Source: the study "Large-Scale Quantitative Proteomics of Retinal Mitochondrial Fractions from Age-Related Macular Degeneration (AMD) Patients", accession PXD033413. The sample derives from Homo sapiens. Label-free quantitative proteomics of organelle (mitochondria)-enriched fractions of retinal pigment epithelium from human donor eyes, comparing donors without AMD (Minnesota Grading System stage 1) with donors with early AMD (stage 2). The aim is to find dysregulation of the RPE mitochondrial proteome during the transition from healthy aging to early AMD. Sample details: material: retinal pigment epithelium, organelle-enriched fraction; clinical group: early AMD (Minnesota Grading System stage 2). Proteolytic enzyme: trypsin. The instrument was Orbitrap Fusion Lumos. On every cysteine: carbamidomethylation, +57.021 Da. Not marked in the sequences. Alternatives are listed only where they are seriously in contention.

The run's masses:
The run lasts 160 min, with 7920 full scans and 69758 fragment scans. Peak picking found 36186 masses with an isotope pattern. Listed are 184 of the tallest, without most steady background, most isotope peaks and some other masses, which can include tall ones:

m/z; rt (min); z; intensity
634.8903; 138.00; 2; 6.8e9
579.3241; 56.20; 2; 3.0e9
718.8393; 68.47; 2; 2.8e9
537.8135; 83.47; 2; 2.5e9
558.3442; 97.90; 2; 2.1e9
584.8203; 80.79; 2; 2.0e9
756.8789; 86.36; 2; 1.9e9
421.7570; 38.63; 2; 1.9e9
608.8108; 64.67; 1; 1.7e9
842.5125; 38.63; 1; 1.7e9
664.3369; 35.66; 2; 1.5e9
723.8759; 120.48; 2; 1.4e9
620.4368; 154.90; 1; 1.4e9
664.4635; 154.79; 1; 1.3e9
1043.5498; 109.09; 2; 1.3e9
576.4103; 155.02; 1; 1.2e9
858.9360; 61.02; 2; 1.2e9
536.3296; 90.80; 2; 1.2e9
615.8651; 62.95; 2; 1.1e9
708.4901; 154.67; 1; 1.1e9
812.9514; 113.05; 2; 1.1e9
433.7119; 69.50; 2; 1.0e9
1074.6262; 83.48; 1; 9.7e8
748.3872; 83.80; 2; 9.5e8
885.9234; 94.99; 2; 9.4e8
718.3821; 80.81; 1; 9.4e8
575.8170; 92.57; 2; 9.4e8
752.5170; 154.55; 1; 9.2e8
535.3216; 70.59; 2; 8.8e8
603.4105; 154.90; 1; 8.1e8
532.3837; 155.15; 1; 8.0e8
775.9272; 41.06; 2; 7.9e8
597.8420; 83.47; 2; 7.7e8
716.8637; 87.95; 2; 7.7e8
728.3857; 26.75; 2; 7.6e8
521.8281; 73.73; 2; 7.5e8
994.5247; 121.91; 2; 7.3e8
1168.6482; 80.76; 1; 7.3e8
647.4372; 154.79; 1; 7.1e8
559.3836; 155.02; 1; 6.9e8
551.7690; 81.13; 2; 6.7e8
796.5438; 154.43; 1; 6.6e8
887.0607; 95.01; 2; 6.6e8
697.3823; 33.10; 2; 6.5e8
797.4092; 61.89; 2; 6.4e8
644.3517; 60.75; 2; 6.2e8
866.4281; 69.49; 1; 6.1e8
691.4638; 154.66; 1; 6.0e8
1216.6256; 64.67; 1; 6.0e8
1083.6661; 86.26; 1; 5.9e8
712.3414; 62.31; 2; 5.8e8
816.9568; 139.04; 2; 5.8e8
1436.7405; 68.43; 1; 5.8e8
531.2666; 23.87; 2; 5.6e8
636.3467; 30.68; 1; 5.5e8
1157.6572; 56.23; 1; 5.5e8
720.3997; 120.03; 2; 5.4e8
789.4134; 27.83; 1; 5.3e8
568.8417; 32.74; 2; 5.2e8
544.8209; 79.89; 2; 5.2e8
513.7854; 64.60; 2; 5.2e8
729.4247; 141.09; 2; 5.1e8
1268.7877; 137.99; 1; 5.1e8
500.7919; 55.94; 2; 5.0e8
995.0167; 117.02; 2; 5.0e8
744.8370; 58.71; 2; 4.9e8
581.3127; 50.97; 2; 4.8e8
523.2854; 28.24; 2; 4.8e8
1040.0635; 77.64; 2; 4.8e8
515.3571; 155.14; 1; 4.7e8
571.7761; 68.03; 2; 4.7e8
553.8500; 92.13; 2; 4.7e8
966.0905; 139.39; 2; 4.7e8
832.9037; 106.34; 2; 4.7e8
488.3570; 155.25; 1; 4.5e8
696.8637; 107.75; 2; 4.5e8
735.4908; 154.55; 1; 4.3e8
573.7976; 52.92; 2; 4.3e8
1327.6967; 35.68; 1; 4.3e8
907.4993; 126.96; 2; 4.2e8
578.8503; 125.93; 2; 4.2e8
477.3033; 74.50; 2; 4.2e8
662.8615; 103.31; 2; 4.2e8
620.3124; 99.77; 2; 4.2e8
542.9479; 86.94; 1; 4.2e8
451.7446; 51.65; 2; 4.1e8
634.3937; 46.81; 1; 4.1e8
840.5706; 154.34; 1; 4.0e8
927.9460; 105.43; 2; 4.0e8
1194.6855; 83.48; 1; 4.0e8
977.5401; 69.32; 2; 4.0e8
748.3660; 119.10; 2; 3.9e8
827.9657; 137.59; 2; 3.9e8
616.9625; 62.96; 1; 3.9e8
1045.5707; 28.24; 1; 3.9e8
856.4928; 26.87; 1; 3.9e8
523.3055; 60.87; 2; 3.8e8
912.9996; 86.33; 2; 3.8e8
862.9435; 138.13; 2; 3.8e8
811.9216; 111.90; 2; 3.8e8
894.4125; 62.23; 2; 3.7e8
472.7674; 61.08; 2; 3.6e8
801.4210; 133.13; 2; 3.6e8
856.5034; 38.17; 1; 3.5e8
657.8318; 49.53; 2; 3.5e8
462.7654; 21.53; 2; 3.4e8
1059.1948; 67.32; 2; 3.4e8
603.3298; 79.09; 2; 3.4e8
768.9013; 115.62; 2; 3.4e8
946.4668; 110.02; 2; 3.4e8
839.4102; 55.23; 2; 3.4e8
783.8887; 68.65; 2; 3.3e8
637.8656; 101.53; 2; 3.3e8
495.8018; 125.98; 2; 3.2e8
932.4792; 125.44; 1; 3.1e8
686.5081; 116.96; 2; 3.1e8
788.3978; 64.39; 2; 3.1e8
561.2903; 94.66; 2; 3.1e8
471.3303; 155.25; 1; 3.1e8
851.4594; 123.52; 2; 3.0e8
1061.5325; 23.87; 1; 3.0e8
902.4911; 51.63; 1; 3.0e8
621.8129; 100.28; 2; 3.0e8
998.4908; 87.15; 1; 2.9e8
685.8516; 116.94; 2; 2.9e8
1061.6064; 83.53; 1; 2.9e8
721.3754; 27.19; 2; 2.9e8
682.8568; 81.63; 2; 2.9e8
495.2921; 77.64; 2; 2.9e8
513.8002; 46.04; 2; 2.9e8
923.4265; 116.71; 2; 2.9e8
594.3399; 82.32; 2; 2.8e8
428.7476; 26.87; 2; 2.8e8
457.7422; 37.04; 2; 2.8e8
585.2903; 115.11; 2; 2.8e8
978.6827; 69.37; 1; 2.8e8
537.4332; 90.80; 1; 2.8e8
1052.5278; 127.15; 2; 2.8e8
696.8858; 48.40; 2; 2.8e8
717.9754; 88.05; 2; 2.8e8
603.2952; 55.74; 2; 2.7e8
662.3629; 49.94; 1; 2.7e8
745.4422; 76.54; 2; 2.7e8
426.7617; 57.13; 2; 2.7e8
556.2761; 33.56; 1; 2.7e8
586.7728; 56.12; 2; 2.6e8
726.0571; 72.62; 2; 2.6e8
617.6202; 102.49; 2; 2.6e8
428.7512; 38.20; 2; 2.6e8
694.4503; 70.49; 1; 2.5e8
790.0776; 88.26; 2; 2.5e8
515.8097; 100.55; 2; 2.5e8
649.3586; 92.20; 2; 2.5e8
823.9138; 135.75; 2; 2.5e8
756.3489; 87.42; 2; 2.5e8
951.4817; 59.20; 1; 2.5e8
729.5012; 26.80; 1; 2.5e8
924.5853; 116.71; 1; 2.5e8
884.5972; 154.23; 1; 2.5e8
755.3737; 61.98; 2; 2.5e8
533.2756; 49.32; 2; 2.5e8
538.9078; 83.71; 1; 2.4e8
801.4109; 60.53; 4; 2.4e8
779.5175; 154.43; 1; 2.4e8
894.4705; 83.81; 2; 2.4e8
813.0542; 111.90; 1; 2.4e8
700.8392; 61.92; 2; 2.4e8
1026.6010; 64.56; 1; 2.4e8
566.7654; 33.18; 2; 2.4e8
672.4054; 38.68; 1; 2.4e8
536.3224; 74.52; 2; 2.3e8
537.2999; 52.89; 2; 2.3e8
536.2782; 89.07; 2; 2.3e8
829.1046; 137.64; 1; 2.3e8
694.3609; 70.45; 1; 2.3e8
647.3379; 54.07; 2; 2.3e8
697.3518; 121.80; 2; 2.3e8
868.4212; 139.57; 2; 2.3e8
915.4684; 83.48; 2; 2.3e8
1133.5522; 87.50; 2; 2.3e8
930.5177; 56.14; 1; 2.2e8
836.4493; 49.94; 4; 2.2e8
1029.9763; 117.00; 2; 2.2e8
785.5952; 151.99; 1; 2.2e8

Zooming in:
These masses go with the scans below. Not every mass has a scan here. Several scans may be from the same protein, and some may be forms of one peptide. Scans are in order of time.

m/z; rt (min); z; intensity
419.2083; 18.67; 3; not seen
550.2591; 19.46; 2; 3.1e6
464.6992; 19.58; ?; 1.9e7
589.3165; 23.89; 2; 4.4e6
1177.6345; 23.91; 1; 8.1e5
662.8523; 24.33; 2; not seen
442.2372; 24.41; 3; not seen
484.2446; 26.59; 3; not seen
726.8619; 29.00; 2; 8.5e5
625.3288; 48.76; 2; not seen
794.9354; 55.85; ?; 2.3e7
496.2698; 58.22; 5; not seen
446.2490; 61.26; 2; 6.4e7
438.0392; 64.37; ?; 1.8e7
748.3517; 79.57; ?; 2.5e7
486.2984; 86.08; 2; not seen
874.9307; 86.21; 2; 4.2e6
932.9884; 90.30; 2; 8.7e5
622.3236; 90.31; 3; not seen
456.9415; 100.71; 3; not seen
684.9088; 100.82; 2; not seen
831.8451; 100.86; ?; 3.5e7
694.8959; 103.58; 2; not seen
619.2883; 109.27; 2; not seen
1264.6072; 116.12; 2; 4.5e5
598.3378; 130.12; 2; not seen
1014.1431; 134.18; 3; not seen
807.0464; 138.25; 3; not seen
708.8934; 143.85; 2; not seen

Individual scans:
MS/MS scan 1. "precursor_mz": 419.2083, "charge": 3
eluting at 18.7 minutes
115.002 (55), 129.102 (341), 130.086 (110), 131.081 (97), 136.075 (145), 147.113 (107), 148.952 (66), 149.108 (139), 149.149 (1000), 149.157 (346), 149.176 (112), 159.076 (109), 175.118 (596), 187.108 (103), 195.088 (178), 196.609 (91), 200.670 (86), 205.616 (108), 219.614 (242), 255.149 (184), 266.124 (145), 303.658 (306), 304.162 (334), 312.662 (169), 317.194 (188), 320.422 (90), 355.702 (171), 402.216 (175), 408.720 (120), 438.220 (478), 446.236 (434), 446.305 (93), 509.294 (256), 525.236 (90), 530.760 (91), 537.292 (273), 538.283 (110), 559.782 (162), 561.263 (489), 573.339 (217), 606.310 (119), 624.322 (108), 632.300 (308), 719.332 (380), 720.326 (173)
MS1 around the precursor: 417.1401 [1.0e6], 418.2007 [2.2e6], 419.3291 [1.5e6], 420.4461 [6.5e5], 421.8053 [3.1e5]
Peptide matches:
* RHGSVSADEAAR [near certain, 99%]
Protein: Ceroid-lipofuscinosis neuronal protein 6 (CLN6, Q9NWW5)
What each peak is: int(SA-CO) at 131.081 | int(SA) at 159.076 | y1 at 175.118 | int(SV) at 187.108 | int(HG) at 195.088 | b4++ at 219.614 | b6-H2O++ at 303.658 | b6++ at 312.662 | y3 at 317.194 | b4 at 438.220 | y4 at 446.236 | a5 at 509.294 | b5 at 537.292 | y5 at 561.263 | b6-H2O at 606.310 | b6 at 624.322 | y6 at 632.300 | y7 at 719.332

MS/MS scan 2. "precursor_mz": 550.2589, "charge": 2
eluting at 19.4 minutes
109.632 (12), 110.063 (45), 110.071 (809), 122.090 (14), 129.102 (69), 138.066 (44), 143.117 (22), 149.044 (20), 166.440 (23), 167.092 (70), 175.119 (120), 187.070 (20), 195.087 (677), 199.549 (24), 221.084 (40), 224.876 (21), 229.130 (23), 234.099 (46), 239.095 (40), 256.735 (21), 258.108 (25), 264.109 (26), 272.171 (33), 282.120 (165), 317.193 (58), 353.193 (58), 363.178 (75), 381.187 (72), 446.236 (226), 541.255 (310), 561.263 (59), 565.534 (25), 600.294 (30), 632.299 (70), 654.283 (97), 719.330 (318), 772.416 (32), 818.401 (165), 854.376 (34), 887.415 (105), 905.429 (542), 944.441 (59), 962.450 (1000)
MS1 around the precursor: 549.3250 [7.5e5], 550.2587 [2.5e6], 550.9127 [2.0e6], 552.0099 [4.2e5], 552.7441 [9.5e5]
Compared with scan 1, this peptide measures about 156.10 Da lighter. Recurring here: that scan's y1, y3, y4, y5, y6 and y7. Moved by the same mass: scan 1's b4 to 282.120 (b3 here), b5 to 381.187 (b4 here).
Peptide matches:
* HGSVSADEAAR [near certain, 99%]
Protein: Ceroid-lipofuscinosis neuronal protein 6 (CLN6, Q9NWW5)
What each peak is: imm(H) at 110.071 | a2 at 167.092 | y1 at 175.119 | int(AD) at 187.070 | b2 at 195.087 | y2-NH3 at 229.130 | b3-H2O at 264.109 | b3 at 282.120 | y3 at 317.193 | a4 at 353.193 | b4-H2O at 363.178 | b4 at 381.187 | y4 at 446.236 | prec-H2O++ at 541.255 | y5 at 561.263 | y6 at 632.299 | b7 at 654.283 | y7 at 719.330 | y8 at 818.401 | y9-H2O at 887.415 | y9 at 905.429 | y10-H2O at 944.441 | y10 at 962.450

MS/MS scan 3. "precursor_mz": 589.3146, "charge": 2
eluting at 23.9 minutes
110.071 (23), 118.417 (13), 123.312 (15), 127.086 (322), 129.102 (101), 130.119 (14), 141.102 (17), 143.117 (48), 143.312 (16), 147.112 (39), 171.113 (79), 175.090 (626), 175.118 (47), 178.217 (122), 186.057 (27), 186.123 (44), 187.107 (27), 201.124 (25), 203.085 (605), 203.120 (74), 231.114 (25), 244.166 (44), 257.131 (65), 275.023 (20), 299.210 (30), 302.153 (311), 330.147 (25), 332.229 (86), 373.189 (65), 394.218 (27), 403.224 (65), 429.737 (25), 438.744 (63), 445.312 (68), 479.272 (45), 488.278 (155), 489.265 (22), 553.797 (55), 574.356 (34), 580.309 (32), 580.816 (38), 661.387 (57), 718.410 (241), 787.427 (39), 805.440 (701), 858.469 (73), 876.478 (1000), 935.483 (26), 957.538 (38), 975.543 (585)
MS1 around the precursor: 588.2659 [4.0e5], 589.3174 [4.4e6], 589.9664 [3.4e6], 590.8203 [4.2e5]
Peptide matches:
* AMVASGSELGKK [near certain, 99%]
Protein: Adenylate kinase 2, mitochondrial (AK2, P54819)
What each peak is: y1-H2O at 129.102 | int(VA-CO) at 143.117 | y1 at 147.112 | int(VA) at 171.113 | a2 at 175.090 | int(GK) at 186.123 | b2 at 203.085 | int(MV-CO) at 203.120 | int(MV) at 231.114 | int(LGK) at 299.210 | b3 at 302.153 | y3 at 332.229 | b4 at 373.189 | y8-H2O++ at 394.218 | y8++ at 403.224 | y9-H2O++ at 429.737 | y9++ at 438.744 | y4 at 445.312 | y10-H2O++ at 479.272 | y10++ at 488.278 | y11++ at 553.797 | y5 at 574.356 | prec-H2O++ at 580.309 | prec-H2O++ isotope at 580.816 | y6 at 661.387 | y7 at 718.410 | y8-H2O at 787.427 | y8 at 805.440 | y9-H2O at 858.469 | y9 at 876.478 | y10-H2O at 957.538 | y10 at 975.543

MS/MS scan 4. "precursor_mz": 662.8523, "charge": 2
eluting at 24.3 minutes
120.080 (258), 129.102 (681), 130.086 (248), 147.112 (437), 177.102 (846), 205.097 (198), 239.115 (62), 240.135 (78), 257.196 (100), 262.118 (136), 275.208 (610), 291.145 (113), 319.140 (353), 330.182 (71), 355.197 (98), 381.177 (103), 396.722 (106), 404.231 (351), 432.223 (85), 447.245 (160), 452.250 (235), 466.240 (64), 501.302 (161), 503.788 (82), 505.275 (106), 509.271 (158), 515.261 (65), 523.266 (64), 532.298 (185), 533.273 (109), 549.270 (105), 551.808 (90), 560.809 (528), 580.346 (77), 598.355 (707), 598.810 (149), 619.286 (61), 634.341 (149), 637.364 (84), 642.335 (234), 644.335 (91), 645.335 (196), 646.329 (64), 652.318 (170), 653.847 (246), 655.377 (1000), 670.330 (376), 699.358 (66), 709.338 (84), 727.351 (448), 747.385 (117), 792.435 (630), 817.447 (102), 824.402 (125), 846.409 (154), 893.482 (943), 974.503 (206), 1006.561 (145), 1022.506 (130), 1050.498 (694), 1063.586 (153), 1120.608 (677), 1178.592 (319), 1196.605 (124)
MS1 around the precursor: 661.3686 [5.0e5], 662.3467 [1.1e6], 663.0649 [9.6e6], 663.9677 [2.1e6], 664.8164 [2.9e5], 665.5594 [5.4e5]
Peptide matches:
* GFGGITHGPPEKK [near certain, 99%]
Protein: Very long-chain specific acyl-CoA dehydrogenase, mitochondrial (ACADVL, P49748)
What each peak is: imm(F) at 120.080 | y1-H2O at 129.102 | y1-NH3 at 130.086 | y1 at 147.112 | a2 at 177.102 | b2 at 205.097 | int(TH) at 239.115 | y2-H2O at 257.196 | b3 at 262.118 | y2 at 275.208 | a4 at 291.145 | b4 at 319.140 | int(PEK) at 355.197 | int(GPPE) at 381.177 | y7++ at 396.722 | a5 at 404.231 | b5 at 432.223 | y8++ at 447.245 | int(PPEK) at 452.250 | y4 at 501.302 | y9++ at 503.788 | a6 at 505.275 | b6-H2O at 515.261 | y10++ at 532.298 | b6 at 533.273 | y11-H2O++ at 551.808 | y11++ at 560.809 | y5-H2O at 580.346 | y5 at 598.355 | y12++ at 634.341 | y6-H2O at 637.364 | a7 at 642.335 | b7-H2O at 652.318 | prec-H2O++ at 653.847 | y6 at 655.377 | b7 at 670.330 | a8 at 699.358 | b8-H2O at 709.338 | b8 at 727.351 | y7 at 792.435 | b9 at 824.402 | y8 at 893.482 | y9 at 1006.561 | a11 at 1022.506 | b11 at 1050.498 | y10 at 1063.586 | y11 at 1120.608 | b12 at 1178.592

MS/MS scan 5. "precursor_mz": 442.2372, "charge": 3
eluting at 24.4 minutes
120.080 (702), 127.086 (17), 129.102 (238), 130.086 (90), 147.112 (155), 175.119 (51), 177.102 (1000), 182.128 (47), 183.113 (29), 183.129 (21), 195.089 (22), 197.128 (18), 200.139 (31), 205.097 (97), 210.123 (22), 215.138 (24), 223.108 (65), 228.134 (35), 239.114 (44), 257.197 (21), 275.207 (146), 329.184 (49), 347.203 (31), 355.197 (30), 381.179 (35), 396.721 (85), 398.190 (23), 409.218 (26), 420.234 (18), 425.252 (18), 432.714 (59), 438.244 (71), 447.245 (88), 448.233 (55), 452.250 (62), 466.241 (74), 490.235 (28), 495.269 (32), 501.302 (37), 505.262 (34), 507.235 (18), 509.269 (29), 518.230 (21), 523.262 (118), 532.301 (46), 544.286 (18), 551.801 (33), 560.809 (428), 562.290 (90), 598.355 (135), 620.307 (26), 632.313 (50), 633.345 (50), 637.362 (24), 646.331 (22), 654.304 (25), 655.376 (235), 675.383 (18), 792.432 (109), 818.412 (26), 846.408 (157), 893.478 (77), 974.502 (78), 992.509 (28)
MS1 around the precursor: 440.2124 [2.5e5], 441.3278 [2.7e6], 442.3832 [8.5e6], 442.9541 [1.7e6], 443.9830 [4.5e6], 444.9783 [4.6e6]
Same neutral mass as scan 4, in a different charge state and at about the same time. The peaks in common include that scan's y5, y6, y7, y7++, y8, y8++, y10++ and y11++.
Peptide matches:
* GFGGITHGPPEKK [near certain, 99%]
Protein: Very long-chain specific acyl-CoA dehydrogenase, mitochondrial (ACADVL, P49748)
What each peak is: imm(F) at 120.080 | y1-H2O at 129.102 | y1-NH3 at 130.086 | y1 at 147.112 | a2 at 177.102 | int(HG) at 195.089 | int(IT-H2O) at 197.128 | b2 at 205.097 | int(IT) at 215.138 | int(GGI) at 228.134 | int(TH) at 239.114 | y2-H2O at 257.197 | y2 at 275.207 | int(GGIT) at 329.184 | int(PEK) at 355.197 | int(GPPE) at 381.179 | y7++ at 396.721 | int(GITH) at 409.218 | y8-H2O++ at 438.244 | y8++ at 447.245 | int(PPEK) at 452.250 | y9-NH3++ at 495.269 | y4 at 501.302 | y10++ at 532.301 | y11-H2O++ at 551.801 | y11++ at 560.809 | y5 at 598.355 | y6-H2O at 637.362 | y6 at 655.376 | y7 at 792.432 | y8 at 893.478

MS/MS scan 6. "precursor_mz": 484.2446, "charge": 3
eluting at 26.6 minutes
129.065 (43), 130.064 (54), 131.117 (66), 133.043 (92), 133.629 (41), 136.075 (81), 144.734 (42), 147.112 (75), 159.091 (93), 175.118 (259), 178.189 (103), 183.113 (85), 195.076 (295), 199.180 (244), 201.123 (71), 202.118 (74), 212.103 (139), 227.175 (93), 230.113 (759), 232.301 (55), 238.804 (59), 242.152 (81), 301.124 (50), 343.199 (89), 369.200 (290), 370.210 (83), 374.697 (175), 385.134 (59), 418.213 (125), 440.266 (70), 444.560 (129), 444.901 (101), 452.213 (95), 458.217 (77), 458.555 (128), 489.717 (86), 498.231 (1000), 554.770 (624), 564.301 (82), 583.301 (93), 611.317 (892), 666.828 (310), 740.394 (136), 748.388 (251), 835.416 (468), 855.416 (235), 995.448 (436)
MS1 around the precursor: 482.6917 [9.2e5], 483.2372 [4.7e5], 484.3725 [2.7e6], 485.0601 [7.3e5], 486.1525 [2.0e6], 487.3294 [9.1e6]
Peptide matches:
* TQILCSHLEGHR [near certain, 99%]
Protein: Wolframin (WFS1, O76024)
What each peak is: imm(C(cam)) at 133.043 | y1 at 175.118 | int(IL-CO) at 199.180 | a2 at 202.118 | b2-H2O at 212.103 | int(IL) at 227.175 | b2 at 230.113 | int(QI) at 242.152 | b3 at 343.199 | y3 at 369.200 | y6++ at 374.697 | y7++ at 418.213 | y8-NH3++ at 489.717 | y8++ at 498.231 | y9++ at 554.770 | y11-NH3++ at 666.828 | y6 at 748.388 | y7 at 835.416 | y8 at 995.448

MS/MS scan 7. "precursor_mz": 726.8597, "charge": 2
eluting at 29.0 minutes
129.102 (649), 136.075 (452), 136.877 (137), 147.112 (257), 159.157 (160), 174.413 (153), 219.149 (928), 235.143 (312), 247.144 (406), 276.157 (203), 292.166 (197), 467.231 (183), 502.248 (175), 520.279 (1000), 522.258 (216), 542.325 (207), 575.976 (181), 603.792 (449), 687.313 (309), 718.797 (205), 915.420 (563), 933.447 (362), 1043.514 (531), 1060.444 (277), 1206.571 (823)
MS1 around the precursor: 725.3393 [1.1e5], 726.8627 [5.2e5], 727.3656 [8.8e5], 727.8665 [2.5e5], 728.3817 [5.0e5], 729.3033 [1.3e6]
Peptide matches:
* FVYKEEHPFEK [near certain, 99%]
Protein: Gamma-aminobutyric acid receptor-associated protein (GABARAP, O95166)
What each peak is: y1-H2O at 129.102 | imm(Y) at 136.075 | y1 at 147.112 | a2 at 219.149 | b2 at 247.144 | y2 at 276.157 | int(YK) at 292.166 | b7++ at 467.231 | y4 at 520.279 | y8++ at 522.258 | y9++ at 603.792 | y7 at 915.420 | b7 at 933.447 | y8 at 1043.514 | y9 at 1206.571

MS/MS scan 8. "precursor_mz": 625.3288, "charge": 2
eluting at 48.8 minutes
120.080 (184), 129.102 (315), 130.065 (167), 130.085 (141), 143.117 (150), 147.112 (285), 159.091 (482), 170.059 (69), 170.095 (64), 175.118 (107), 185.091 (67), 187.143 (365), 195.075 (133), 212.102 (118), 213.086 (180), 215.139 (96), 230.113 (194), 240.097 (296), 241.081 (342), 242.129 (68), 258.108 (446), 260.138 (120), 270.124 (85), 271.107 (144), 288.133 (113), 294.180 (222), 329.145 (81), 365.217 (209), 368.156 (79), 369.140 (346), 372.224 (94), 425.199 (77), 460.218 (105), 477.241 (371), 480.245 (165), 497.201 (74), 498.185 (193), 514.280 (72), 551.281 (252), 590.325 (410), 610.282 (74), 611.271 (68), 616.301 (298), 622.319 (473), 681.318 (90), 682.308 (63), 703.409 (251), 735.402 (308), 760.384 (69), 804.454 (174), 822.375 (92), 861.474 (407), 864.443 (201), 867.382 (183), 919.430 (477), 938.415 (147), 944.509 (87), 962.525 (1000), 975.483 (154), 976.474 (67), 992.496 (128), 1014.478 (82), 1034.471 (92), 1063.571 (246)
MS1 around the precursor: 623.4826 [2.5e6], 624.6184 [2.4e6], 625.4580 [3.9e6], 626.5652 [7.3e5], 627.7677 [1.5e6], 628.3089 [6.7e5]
Peptide matches:
* WTTGTIISSQR [near certain, 99%]
Protein: Epoxide hydrolase 1 (EPHX1, P07099)
What each peak is: imm(W) at 159.091 | y1 at 175.118 | a2 at 260.138 | b2-H2O at 270.124 | b2 at 288.133 | y4-NH3 at 460.218 | y4 at 477.241 | y5 at 590.325 | y6 at 703.409 | y7 at 804.454 | y8 at 861.474 | y9-H2O at 944.509 | y9 at 962.525 | y10 at 1063.571

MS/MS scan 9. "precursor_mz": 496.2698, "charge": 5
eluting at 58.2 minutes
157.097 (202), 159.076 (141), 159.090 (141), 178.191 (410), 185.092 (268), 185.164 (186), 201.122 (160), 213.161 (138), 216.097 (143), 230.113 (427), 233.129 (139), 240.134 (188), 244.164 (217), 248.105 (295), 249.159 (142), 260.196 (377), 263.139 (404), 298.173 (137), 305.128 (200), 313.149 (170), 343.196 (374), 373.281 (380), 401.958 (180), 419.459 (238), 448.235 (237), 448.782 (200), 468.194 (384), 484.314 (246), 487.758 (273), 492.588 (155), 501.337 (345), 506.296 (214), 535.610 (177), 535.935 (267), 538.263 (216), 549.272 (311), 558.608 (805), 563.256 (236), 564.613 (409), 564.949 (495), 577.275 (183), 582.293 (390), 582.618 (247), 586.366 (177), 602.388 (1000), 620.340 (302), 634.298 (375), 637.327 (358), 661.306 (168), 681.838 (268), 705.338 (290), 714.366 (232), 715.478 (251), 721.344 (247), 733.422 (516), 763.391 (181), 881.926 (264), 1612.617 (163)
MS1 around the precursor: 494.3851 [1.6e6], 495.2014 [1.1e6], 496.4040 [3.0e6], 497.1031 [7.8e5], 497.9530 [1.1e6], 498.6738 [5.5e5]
Peptide matches:
* PSQPTHVNVHIHQESALTQLLK [near certain, 98%]
Protein: Transmembrane protein 176B (TMEM176B, Q3YBM2)
What each peak is: a2 at 157.097 | b2 at 185.092 | y2 at 260.196 | b3 at 313.149 | int(LTQ) at 343.196 | y3 at 373.281 | y4-NH3 at 484.314 | b13+++ at 492.588 | y4 at 501.337 | b14+++ at 535.610 | b10++ at 549.272 | b15+++ at 564.613 | b15+++ isotope at 564.949 | y5 at 602.388 | y6 at 715.478 | b16++ at 881.926

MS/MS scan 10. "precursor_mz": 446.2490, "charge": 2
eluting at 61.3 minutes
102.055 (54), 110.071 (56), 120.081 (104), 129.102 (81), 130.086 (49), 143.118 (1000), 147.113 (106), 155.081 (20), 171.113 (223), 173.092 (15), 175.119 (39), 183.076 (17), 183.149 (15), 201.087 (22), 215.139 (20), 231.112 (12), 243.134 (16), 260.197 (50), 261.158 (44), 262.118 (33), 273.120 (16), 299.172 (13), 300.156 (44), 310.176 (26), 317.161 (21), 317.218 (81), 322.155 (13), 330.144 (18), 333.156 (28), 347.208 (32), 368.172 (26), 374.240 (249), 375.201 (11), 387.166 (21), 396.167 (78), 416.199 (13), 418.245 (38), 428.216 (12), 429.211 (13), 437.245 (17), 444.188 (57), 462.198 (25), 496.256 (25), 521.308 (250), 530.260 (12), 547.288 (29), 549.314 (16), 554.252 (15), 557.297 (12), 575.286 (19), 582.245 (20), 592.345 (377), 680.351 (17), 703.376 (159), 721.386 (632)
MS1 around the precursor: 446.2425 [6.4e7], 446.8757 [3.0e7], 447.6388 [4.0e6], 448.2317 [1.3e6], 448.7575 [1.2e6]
Peptide matches:
* GLEAFGGLK [near certain, 99%]
Protein: Hydroxymethylglutaryl-CoA synthase, mitochondrial (HMGCS2, P54868)
What each peak is: imm(E) at 102.055 | imm(F) at 120.081 | y1-H2O at 129.102 | y1-NH3 at 130.086 | a2 at 143.118 | y1 at 147.113 | b2 at 171.113 | int(EA-CO) at 173.092 | int(EA-H2O) at 183.076 | int(EA) at 201.087 | int(LE-CO) at 215.139 | int(LE) at 243.134 | y2 at 260.197 | y5++ at 261.158 | int(FGG) at 262.118 | b3 at 300.156 | y3 at 317.218 | int(AFGG) at 333.156 | y4 at 374.240 | int(FGGL) at 375.201 | prec-H2O++ at 437.245 | y5 at 521.308 | a6 at 547.288 | b6 at 575.286 | y6 at 592.345 | y7-H2O at 703.376 | y7 at 721.386

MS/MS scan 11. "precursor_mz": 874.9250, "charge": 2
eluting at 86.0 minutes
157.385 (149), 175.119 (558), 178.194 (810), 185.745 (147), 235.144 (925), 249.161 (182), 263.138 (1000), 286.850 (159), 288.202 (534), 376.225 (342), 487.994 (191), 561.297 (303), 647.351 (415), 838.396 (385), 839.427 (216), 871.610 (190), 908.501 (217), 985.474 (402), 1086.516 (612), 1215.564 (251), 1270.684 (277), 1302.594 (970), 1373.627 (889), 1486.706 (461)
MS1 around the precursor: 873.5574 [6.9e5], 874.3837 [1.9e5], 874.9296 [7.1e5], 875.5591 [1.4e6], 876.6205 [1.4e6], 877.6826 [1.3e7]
Peptide matches:
* VYLASETFNYSAIDR [near certain, 99%]
Protein: Phosphatidylinositol 4-kinase type 2-alpha (PI4K2A, Q9BTU6)
What each peak is: y1 at 175.119 | a2 at 235.144 | b2 at 263.138 | b3 at 376.225 | y5 at 561.297 | y7 at 838.396 | y8 at 985.474 | y9 at 1086.516 | y10 at 1215.564 | y11 at 1302.594 | y12 at 1373.627 | y13 at 1486.706

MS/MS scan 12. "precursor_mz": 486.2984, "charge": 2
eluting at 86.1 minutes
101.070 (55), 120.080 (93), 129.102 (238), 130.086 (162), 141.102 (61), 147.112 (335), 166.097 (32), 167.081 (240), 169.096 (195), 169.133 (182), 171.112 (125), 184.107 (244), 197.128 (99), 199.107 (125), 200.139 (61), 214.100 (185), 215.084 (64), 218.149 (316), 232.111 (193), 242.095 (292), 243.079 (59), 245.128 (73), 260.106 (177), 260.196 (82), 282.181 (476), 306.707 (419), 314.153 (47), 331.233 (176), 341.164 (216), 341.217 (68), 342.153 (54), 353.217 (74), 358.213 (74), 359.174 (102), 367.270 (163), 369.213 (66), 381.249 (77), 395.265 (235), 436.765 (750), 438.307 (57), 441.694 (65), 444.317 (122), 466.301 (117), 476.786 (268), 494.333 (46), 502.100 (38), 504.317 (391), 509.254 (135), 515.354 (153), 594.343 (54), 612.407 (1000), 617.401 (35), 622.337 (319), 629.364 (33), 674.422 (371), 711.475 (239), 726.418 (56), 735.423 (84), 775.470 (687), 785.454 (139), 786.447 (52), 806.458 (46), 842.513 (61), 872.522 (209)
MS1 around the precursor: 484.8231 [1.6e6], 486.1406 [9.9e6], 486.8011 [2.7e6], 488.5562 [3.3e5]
Peptide matches:
* VPTGLPFIK [near certain, 99%]
Protein: Protein-S-isoprenylcysteine O-methyltransferase (ICMT, O60725)
What each peak is: imm(F) at 120.080 | y1-H2O at 129.102 | y1-NH3 at 130.086 | y1 at 147.112 | a2 at 169.133 | b2 at 197.128 | y2 at 260.196 | int(LPF) at 358.213 | int(PTGL) at 369.213 | y8++ at 436.765 | y4 at 504.317 | y5 at 617.401 | y6 at 674.422 | y7 at 775.470 | y8 at 872.522

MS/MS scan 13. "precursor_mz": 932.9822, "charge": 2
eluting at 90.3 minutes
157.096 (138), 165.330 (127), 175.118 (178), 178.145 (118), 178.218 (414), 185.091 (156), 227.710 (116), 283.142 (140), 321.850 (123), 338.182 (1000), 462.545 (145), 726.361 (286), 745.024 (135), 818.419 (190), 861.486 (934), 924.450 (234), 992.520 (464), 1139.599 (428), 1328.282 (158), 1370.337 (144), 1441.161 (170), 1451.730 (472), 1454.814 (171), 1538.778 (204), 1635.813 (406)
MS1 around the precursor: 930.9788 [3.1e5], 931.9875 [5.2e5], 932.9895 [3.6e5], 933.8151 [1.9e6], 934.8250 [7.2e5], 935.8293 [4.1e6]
Peptide matches:
* TKPSPSQFMPLVVDYR [near certain, 99%]
Protein: Polyribonucleotide nucleotidyltransferase 1, mitochondrial (PNPT1, Q8TCS8)
What each peak is: int(PS-CO) at 157.096 | y1 at 175.118 | int(PS) at 185.091 | y2 at 338.182 | y12++ at 726.361 | y14++ at 818.419 | y7 at 861.486 | y8 at 992.520 | y9 at 1139.599 | y12 at 1451.730 | y13 at 1538.778 | y14 at 1635.813

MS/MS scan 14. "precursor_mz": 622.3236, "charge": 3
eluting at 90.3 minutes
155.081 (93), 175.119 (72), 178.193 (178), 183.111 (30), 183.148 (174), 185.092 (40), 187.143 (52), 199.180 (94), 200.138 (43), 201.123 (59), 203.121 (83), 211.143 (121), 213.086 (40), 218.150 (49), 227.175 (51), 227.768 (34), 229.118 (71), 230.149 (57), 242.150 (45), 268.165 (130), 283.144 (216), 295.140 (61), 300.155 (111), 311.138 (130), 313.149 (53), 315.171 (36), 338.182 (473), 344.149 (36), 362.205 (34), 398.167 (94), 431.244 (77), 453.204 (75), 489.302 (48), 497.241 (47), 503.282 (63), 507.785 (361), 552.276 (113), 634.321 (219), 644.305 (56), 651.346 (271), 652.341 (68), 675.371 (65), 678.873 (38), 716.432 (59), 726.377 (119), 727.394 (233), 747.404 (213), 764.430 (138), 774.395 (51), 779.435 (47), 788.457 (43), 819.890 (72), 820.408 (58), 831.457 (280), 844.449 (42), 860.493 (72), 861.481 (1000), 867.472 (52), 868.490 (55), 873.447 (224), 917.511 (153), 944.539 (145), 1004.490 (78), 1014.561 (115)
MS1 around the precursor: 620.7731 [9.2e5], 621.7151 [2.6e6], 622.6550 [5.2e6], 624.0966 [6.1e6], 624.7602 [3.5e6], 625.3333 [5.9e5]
The same neutral mass as scan 13, at another charge and at about the same time. Shared peaks include scan 13's y1, y2 and y7.
Peptide matches:
* TKPSPSQFMPLVVDYR [near certain, 99%]
Protein: Polyribonucleotide nucleotidyltransferase 1, mitochondrial (PNPT1, Q8TCS8)
What each peak is: y1 at 175.119 | int(PL-CO) at 183.148 | int(PS) at 185.092 | int(PL) at 211.143 | b2 at 230.149 | int(PSQ-H2O) at 295.140 | int(PSQ) at 313.149 | y2 at 338.182 | y7++ at 431.244 | y3 at 453.204 | y4 at 552.276 | y10++ at 634.321 | int(PSPSQF) at 644.305 | y5 at 651.346 | b7 at 726.377 | y6-NH3 at 747.404 | y6 at 764.430 | y7-NH3 at 844.449 | y7 at 861.481 | b8 at 873.447 | b9 at 1004.490

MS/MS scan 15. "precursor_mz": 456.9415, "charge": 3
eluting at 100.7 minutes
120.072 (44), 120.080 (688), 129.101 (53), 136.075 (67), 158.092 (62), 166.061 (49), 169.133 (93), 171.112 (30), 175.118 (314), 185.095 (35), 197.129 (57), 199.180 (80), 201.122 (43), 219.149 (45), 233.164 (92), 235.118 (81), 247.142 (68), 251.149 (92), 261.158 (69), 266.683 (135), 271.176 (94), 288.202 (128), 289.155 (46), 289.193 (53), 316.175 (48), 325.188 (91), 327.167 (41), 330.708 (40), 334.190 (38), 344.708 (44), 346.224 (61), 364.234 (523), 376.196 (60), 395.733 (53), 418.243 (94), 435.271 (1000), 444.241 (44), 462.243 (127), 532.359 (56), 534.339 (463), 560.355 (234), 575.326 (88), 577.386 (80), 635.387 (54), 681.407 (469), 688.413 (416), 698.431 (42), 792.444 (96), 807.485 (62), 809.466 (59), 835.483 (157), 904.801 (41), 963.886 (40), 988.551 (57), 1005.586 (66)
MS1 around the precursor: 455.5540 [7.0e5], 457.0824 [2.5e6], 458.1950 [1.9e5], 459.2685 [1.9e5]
Peptide matches:
* LIHPVQFVFLR [near certain, 99%]
Protein: GDP-Man:Man(3)GlcNAc(2)-PP-Dol alpha-1,2-mannosyltransferase (ALG11, Q2TAA5)
What each peak is: imm(F) at 120.080 | y1-NH3 at 158.092 | int(PV-CO) at 169.133 | y1 at 175.118 | int(PV) at 197.129 | a2 at 199.180 | int(FV-CO) at 219.149 | int(FL-CO) at 233.164 | int(HP) at 235.118 | int(FV) at 247.142 | int(IH) at 251.149 | int(FL) at 261.158 | y2-NH3 at 271.176 | y2 at 288.202 | int(PVQ) at 325.188 | int(HPV) at 334.190 | b6++ at 344.708 | b3-H2O at 346.224 | b3 at 364.234 | b7++ at 418.243 | y3 at 435.271 | int(HPVQ) at 462.243 | a5 at 532.359 | y4 at 534.339 | b5 at 560.355 | y5 at 681.407 | b6 at 688.413 | y6-NH3 at 792.444 | a7 at 807.485 | y6 at 809.466 | b7 at 835.483 | y8-NH3 at 988.551 | y8 at 1005.586

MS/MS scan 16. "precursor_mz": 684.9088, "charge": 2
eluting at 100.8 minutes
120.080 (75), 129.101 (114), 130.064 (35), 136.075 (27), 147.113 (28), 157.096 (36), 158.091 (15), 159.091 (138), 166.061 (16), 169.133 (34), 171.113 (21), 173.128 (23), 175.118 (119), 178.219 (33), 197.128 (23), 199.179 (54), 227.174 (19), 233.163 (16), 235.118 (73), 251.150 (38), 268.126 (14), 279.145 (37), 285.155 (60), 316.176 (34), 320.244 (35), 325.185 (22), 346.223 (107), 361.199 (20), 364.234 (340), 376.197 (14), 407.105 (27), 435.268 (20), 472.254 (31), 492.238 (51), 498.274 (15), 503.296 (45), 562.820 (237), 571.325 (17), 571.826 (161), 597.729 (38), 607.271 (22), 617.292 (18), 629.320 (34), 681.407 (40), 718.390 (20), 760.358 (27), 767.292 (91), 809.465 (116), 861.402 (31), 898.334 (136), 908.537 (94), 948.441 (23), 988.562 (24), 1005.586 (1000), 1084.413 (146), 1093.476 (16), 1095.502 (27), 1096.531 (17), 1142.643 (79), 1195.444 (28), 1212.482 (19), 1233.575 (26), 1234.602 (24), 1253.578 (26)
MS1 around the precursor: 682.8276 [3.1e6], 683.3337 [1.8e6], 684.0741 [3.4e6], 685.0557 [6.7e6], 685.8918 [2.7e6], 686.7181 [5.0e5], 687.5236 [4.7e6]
Same neutral mass as scan 15, in a different charge state and at about the same time. Shared peaks include that scan's b3, y1, y3, y5, y6 and y8.
Peptide matches:
* LIHPVQFVFLR [near certain, 99%]
Protein: GDP-Man:Man(3)GlcNAc(2)-PP-Dol alpha-1,2-mannosyltransferase (ALG11, Q2TAA5)
What each peak is: imm(F) at 120.080 | y1-NH3 at 158.091 | int(PV-CO) at 169.133 | y1 at 175.118 | int(PV) at 197.128 | a2 at 199.179 | b2 at 227.174 | int(HP) at 235.118 | int(IH) at 251.150 | int(PVQ) at 325.185 | b3-H2O at 346.223 | b3 at 364.234 | y3 at 435.268 | int(PVQF) at 472.254 | y8++ at 503.296 | int(PVQFV) at 571.325 | y9++ at 571.826 | y5 at 681.407 | int(PVQFVF) at 718.390 | y6 at 809.465 | y7 at 908.537 | y8-NH3 at 988.562 | y8 at 1005.586 | y9 at 1142.643

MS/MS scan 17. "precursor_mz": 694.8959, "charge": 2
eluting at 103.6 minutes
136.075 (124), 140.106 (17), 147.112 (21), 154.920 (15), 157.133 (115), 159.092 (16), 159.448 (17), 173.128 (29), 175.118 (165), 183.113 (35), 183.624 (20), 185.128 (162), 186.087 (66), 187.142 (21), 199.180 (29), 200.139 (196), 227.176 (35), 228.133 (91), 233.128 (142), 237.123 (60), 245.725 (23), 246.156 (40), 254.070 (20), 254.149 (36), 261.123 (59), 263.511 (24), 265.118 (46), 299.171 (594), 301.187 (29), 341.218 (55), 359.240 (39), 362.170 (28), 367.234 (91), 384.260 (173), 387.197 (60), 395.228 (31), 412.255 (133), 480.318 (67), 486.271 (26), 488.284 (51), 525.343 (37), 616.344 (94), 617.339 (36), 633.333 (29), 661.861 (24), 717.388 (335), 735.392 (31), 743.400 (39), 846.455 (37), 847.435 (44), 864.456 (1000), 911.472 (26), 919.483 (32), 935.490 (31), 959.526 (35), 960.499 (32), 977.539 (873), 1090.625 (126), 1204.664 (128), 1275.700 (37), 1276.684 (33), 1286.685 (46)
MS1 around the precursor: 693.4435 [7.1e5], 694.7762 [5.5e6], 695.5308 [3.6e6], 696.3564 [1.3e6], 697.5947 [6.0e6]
Peptide matches:
* LANILFTQELAR [near certain, 99%]
Protein: Retinol dehydrogenase 11 (RDH11, Q8TC12)
What each peak is: a2 at 157.133 | y1 at 175.118 | b2 at 185.128 | int(AN) at 186.087 | int(IL-CO) at 199.180 | int(NI-CO) at 200.139 | int(IL) at 227.176 | int(NI) at 228.133 | y2 at 246.156 | b3 at 299.171 | int(NIL) at 341.218 | y3 at 359.240 | a4 at 384.260 | b4-NH3 at 395.228 | b4 at 412.255 | y4 at 488.284 | b5 at 525.343 | y5 at 616.344 | y6 at 717.388 | y7-H2O at 846.455 | y7-NH3 at 847.435 | y7 at 864.456 | y8-H2O at 959.526 | y8 at 977.539 | y9 at 1090.625 | y10 at 1204.664 | y11 at 1275.700

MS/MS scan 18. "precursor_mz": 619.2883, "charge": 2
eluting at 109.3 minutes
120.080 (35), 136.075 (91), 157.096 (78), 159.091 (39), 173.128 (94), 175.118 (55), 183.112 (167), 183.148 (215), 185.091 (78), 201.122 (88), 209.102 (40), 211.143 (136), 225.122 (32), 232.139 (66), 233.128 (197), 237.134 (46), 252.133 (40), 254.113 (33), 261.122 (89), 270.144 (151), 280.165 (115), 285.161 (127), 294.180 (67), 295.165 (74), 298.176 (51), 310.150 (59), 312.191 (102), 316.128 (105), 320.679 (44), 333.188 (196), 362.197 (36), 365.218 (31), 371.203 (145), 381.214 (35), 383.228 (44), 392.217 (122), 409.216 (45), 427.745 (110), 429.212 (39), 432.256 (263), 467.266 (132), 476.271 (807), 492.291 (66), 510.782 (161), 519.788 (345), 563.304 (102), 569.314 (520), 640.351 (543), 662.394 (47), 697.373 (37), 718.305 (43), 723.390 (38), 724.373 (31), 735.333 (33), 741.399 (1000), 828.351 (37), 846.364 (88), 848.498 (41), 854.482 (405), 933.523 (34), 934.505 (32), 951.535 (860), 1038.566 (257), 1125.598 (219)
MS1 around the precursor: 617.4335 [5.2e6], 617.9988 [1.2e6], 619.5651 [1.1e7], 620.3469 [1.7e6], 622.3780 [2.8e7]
Peptide matches:
* WELSSDQPYL [very likely, 90%]
Protein: NADH dehydrogenase [ubiquinone] 1 alpha subcomplex subunit 7 (NDUFA7, O95182)
What each peak is: imm(Y) at 136.075 | imm(W) at 159.091 | y2 at 295.165 | b2 at 316.128 | y3 at 392.217 | b3 at 429.212 | b6 at 718.305 | b7-H2O at 828.351 | b7 at 846.364

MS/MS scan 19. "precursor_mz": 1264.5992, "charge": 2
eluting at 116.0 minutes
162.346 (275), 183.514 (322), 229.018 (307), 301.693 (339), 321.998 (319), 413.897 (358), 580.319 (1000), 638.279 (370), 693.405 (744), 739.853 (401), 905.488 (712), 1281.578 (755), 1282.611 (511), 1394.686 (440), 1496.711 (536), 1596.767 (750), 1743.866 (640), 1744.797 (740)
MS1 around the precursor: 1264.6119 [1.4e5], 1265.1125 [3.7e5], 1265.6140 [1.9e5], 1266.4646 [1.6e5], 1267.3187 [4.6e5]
Peptide matches:
* GTPSEAEIFTTLSCEPDIPNPPR [very likely, 90%]
Protein: Fibronectin type-III domain-containing protein 3A (FNDC3A, Q9Y2H6)
What each peak is: y5 at 580.319 | y6 at 693.405 | y13-NH3++ at 739.853 | y8 at 905.488 | y11 at 1281.578 | y12 at 1394.686 | y14 at 1596.767 | y15 at 1743.866

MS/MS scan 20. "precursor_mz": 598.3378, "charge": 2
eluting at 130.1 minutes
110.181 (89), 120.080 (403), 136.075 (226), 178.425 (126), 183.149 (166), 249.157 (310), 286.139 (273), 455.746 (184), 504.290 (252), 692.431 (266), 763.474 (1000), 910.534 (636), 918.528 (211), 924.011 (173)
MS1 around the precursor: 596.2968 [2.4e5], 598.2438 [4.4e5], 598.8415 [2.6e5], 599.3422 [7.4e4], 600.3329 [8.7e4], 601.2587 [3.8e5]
Peptide matches:
* GDLFAATFLIK [very likely, 90%]
Protein: Rabankyrin-5 (ANKFY1, Q9P2R3)
What each peak is: imm(F) at 120.080 | b3 at 286.139 | y6 at 692.431 | y7 at 763.474 | y8 at 910.534

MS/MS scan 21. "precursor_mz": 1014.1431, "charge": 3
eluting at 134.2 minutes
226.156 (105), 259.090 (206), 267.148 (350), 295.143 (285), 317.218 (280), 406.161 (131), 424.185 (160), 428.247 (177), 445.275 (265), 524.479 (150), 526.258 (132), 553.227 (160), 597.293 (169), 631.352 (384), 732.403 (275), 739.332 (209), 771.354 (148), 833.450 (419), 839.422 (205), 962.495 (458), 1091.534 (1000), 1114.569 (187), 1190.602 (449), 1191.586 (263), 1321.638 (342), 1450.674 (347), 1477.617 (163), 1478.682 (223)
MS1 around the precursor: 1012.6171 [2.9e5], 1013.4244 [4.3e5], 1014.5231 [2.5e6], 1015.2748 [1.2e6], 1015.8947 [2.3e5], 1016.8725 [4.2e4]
Peptide matches:
* FFEEVNDPAKNDALEMVEETTWQGLK [near certain, 99%]
Protein: Very long-chain specific acyl-CoA dehydrogenase, mitochondrial (ACADVL, P49748)
What each peak is: int(EE) at 259.090 | a2 at 267.148 | b2 at 295.143 | y3 at 317.218 | int(FEE) at 406.161 | b3 at 424.185 | y4-NH3 at 428.247 | y4 at 445.275 | int(PAKND) at 526.258 | b4 at 553.227 | int(PAKNDA) at 597.293 | y5 at 631.352 | y6 at 732.403 | b13++ at 739.332 | y7 at 833.450 | y8 at 962.495 | y9 at 1091.534 | y10 at 1190.602 | y11 at 1321.638 | y12 at 1450.674

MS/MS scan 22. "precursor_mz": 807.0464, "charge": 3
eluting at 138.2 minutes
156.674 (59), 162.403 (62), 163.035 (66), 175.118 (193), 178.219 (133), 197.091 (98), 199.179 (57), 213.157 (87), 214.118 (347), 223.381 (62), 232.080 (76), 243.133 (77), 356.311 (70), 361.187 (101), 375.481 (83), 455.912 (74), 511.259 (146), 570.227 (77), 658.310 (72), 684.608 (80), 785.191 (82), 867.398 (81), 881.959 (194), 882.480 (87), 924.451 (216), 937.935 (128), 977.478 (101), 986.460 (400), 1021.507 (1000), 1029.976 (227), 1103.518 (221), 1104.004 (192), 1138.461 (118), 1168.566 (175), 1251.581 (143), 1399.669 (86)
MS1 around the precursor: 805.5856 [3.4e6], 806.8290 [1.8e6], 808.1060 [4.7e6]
Peptide matches:
* VNFSPPGDTNSLFPGTWYLER and a sodium ion in place of a proton (+21.982 Da), position not fixed by the fragments [toss-up, 40%]
* none of these [toss-up, 60%]
Protein: Hydroxymethylglutaryl-CoA synthase, mitochondrial (HMGCS2, P54868), if the peptide is right
What each peak is: y1 at 175.118 | b2-NH3 at 197.091 | b2 at 214.118 | int(LE) at 243.133 | b3 at 361.187 | y8++ at 511.259 | y7 at 924.451 | y16++ at 937.935 | y17++ at 986.460 | y8 at 1021.507 | y18++ at 1029.976 | y19++ at 1103.518 | b11 at 1138.461 | y9 at 1168.566

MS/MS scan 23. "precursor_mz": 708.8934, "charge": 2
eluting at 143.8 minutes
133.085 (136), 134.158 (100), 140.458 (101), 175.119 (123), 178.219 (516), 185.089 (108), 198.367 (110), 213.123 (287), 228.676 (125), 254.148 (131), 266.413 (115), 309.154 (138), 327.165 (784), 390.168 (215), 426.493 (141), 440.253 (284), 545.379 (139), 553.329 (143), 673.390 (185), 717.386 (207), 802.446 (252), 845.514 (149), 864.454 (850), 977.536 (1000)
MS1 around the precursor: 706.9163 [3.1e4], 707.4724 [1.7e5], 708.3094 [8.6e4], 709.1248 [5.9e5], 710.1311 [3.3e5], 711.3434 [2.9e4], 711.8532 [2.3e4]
Relative to scan 17, this peptide measures about 28.00 Da heavier. Shared peaks include that scan's y1, y6, y7 and y8. Moved by the same mass: scan 17's b2 to 213.123, b3 to 327.165, b4 to 440.253, b5 to 553.329.
Peptide matches:
* (fo)-LANILFTQELAR [very likely, 85%]
* none of these [long shot, 15%]
Protein: Retinol dehydrogenase 11 (RDH11, Q8TC12)
What each peak is: y1 at 175.119 | b2 at 213.123 | b3-H2O at 309.154 | b3 at 327.165 | b4 at 440.253 | b5 at 553.329 | y6 at 717.386 | y7 at 864.454 | y8 at 977.536

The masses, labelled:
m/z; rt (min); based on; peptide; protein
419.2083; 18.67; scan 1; RHGSVSADEAAR; CLN6
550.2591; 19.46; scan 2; HGSVSADEAAR; CLN6
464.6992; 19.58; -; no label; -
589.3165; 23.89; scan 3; AMVASGSELGKK; AK2
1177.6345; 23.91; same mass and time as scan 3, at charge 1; AMVASGSELGKK; AK2
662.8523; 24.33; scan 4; GFGGITHGPPEKK; ACADVL
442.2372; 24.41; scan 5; GFGGITHGPPEKK; ACADVL
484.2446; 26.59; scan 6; TQILCSHLEGHR; WFS1
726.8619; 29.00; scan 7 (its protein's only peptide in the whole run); FVYKEEHPFEK; GABARAP (rests on one peptide)
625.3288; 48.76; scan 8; WTTGTIISSQR; EPHX1
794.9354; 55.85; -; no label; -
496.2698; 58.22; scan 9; PSQPTHVNVHIHQESALTQLLK; TMEM176B
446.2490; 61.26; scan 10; GLEAFGGLK; HMGCS2
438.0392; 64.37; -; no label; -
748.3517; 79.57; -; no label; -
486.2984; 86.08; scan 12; VPTGLPFIK; ICMT
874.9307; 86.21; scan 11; VYLASETFNYSAIDR; PI4K2A
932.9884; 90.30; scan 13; TKPSPSQFMPLVVDYR; PNPT1
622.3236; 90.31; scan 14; TKPSPSQFMPLVVDYR; PNPT1
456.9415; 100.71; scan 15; LIHPVQFVFLR; ALG11
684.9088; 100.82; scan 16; LIHPVQFVFLR; ALG11
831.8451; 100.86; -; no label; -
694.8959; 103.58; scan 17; LANILFTQELAR; RDH11
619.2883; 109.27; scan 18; WELSSDQPYL; NDUFA7
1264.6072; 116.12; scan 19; GTPSEAEIFTTLSCEPDIPNPPR; FNDC3A
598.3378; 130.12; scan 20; GDLFAATFLIK; ANKFY1
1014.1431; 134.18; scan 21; FFEEVNDPAKNDALEMVEETTWQGLK; ACADVL
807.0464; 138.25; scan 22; VNFSPPGDTNSLFPGTWYLER, carrying a sodium ion in place of a proton (+21.982 Da) at an undetermined site (only a guess); HMGCS2, if the peptide is right
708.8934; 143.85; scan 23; (fo)-LANILFTQELAR; RDH11

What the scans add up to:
- Scans 1 and 2: 2 peptides of Ceroid-lipofuscinosis neuronal protein 6 (CLN6, Q9NWW5). These scans cover residues 28-39 of its 311 residues.
- Scans 4, 5 and 21: 2 peptides of Very long-chain specific acyl-CoA dehydrogenase, mitochondrial (ACADVL, P49748). These scans cover residues 112-137 and 287-299 of its 655 residues.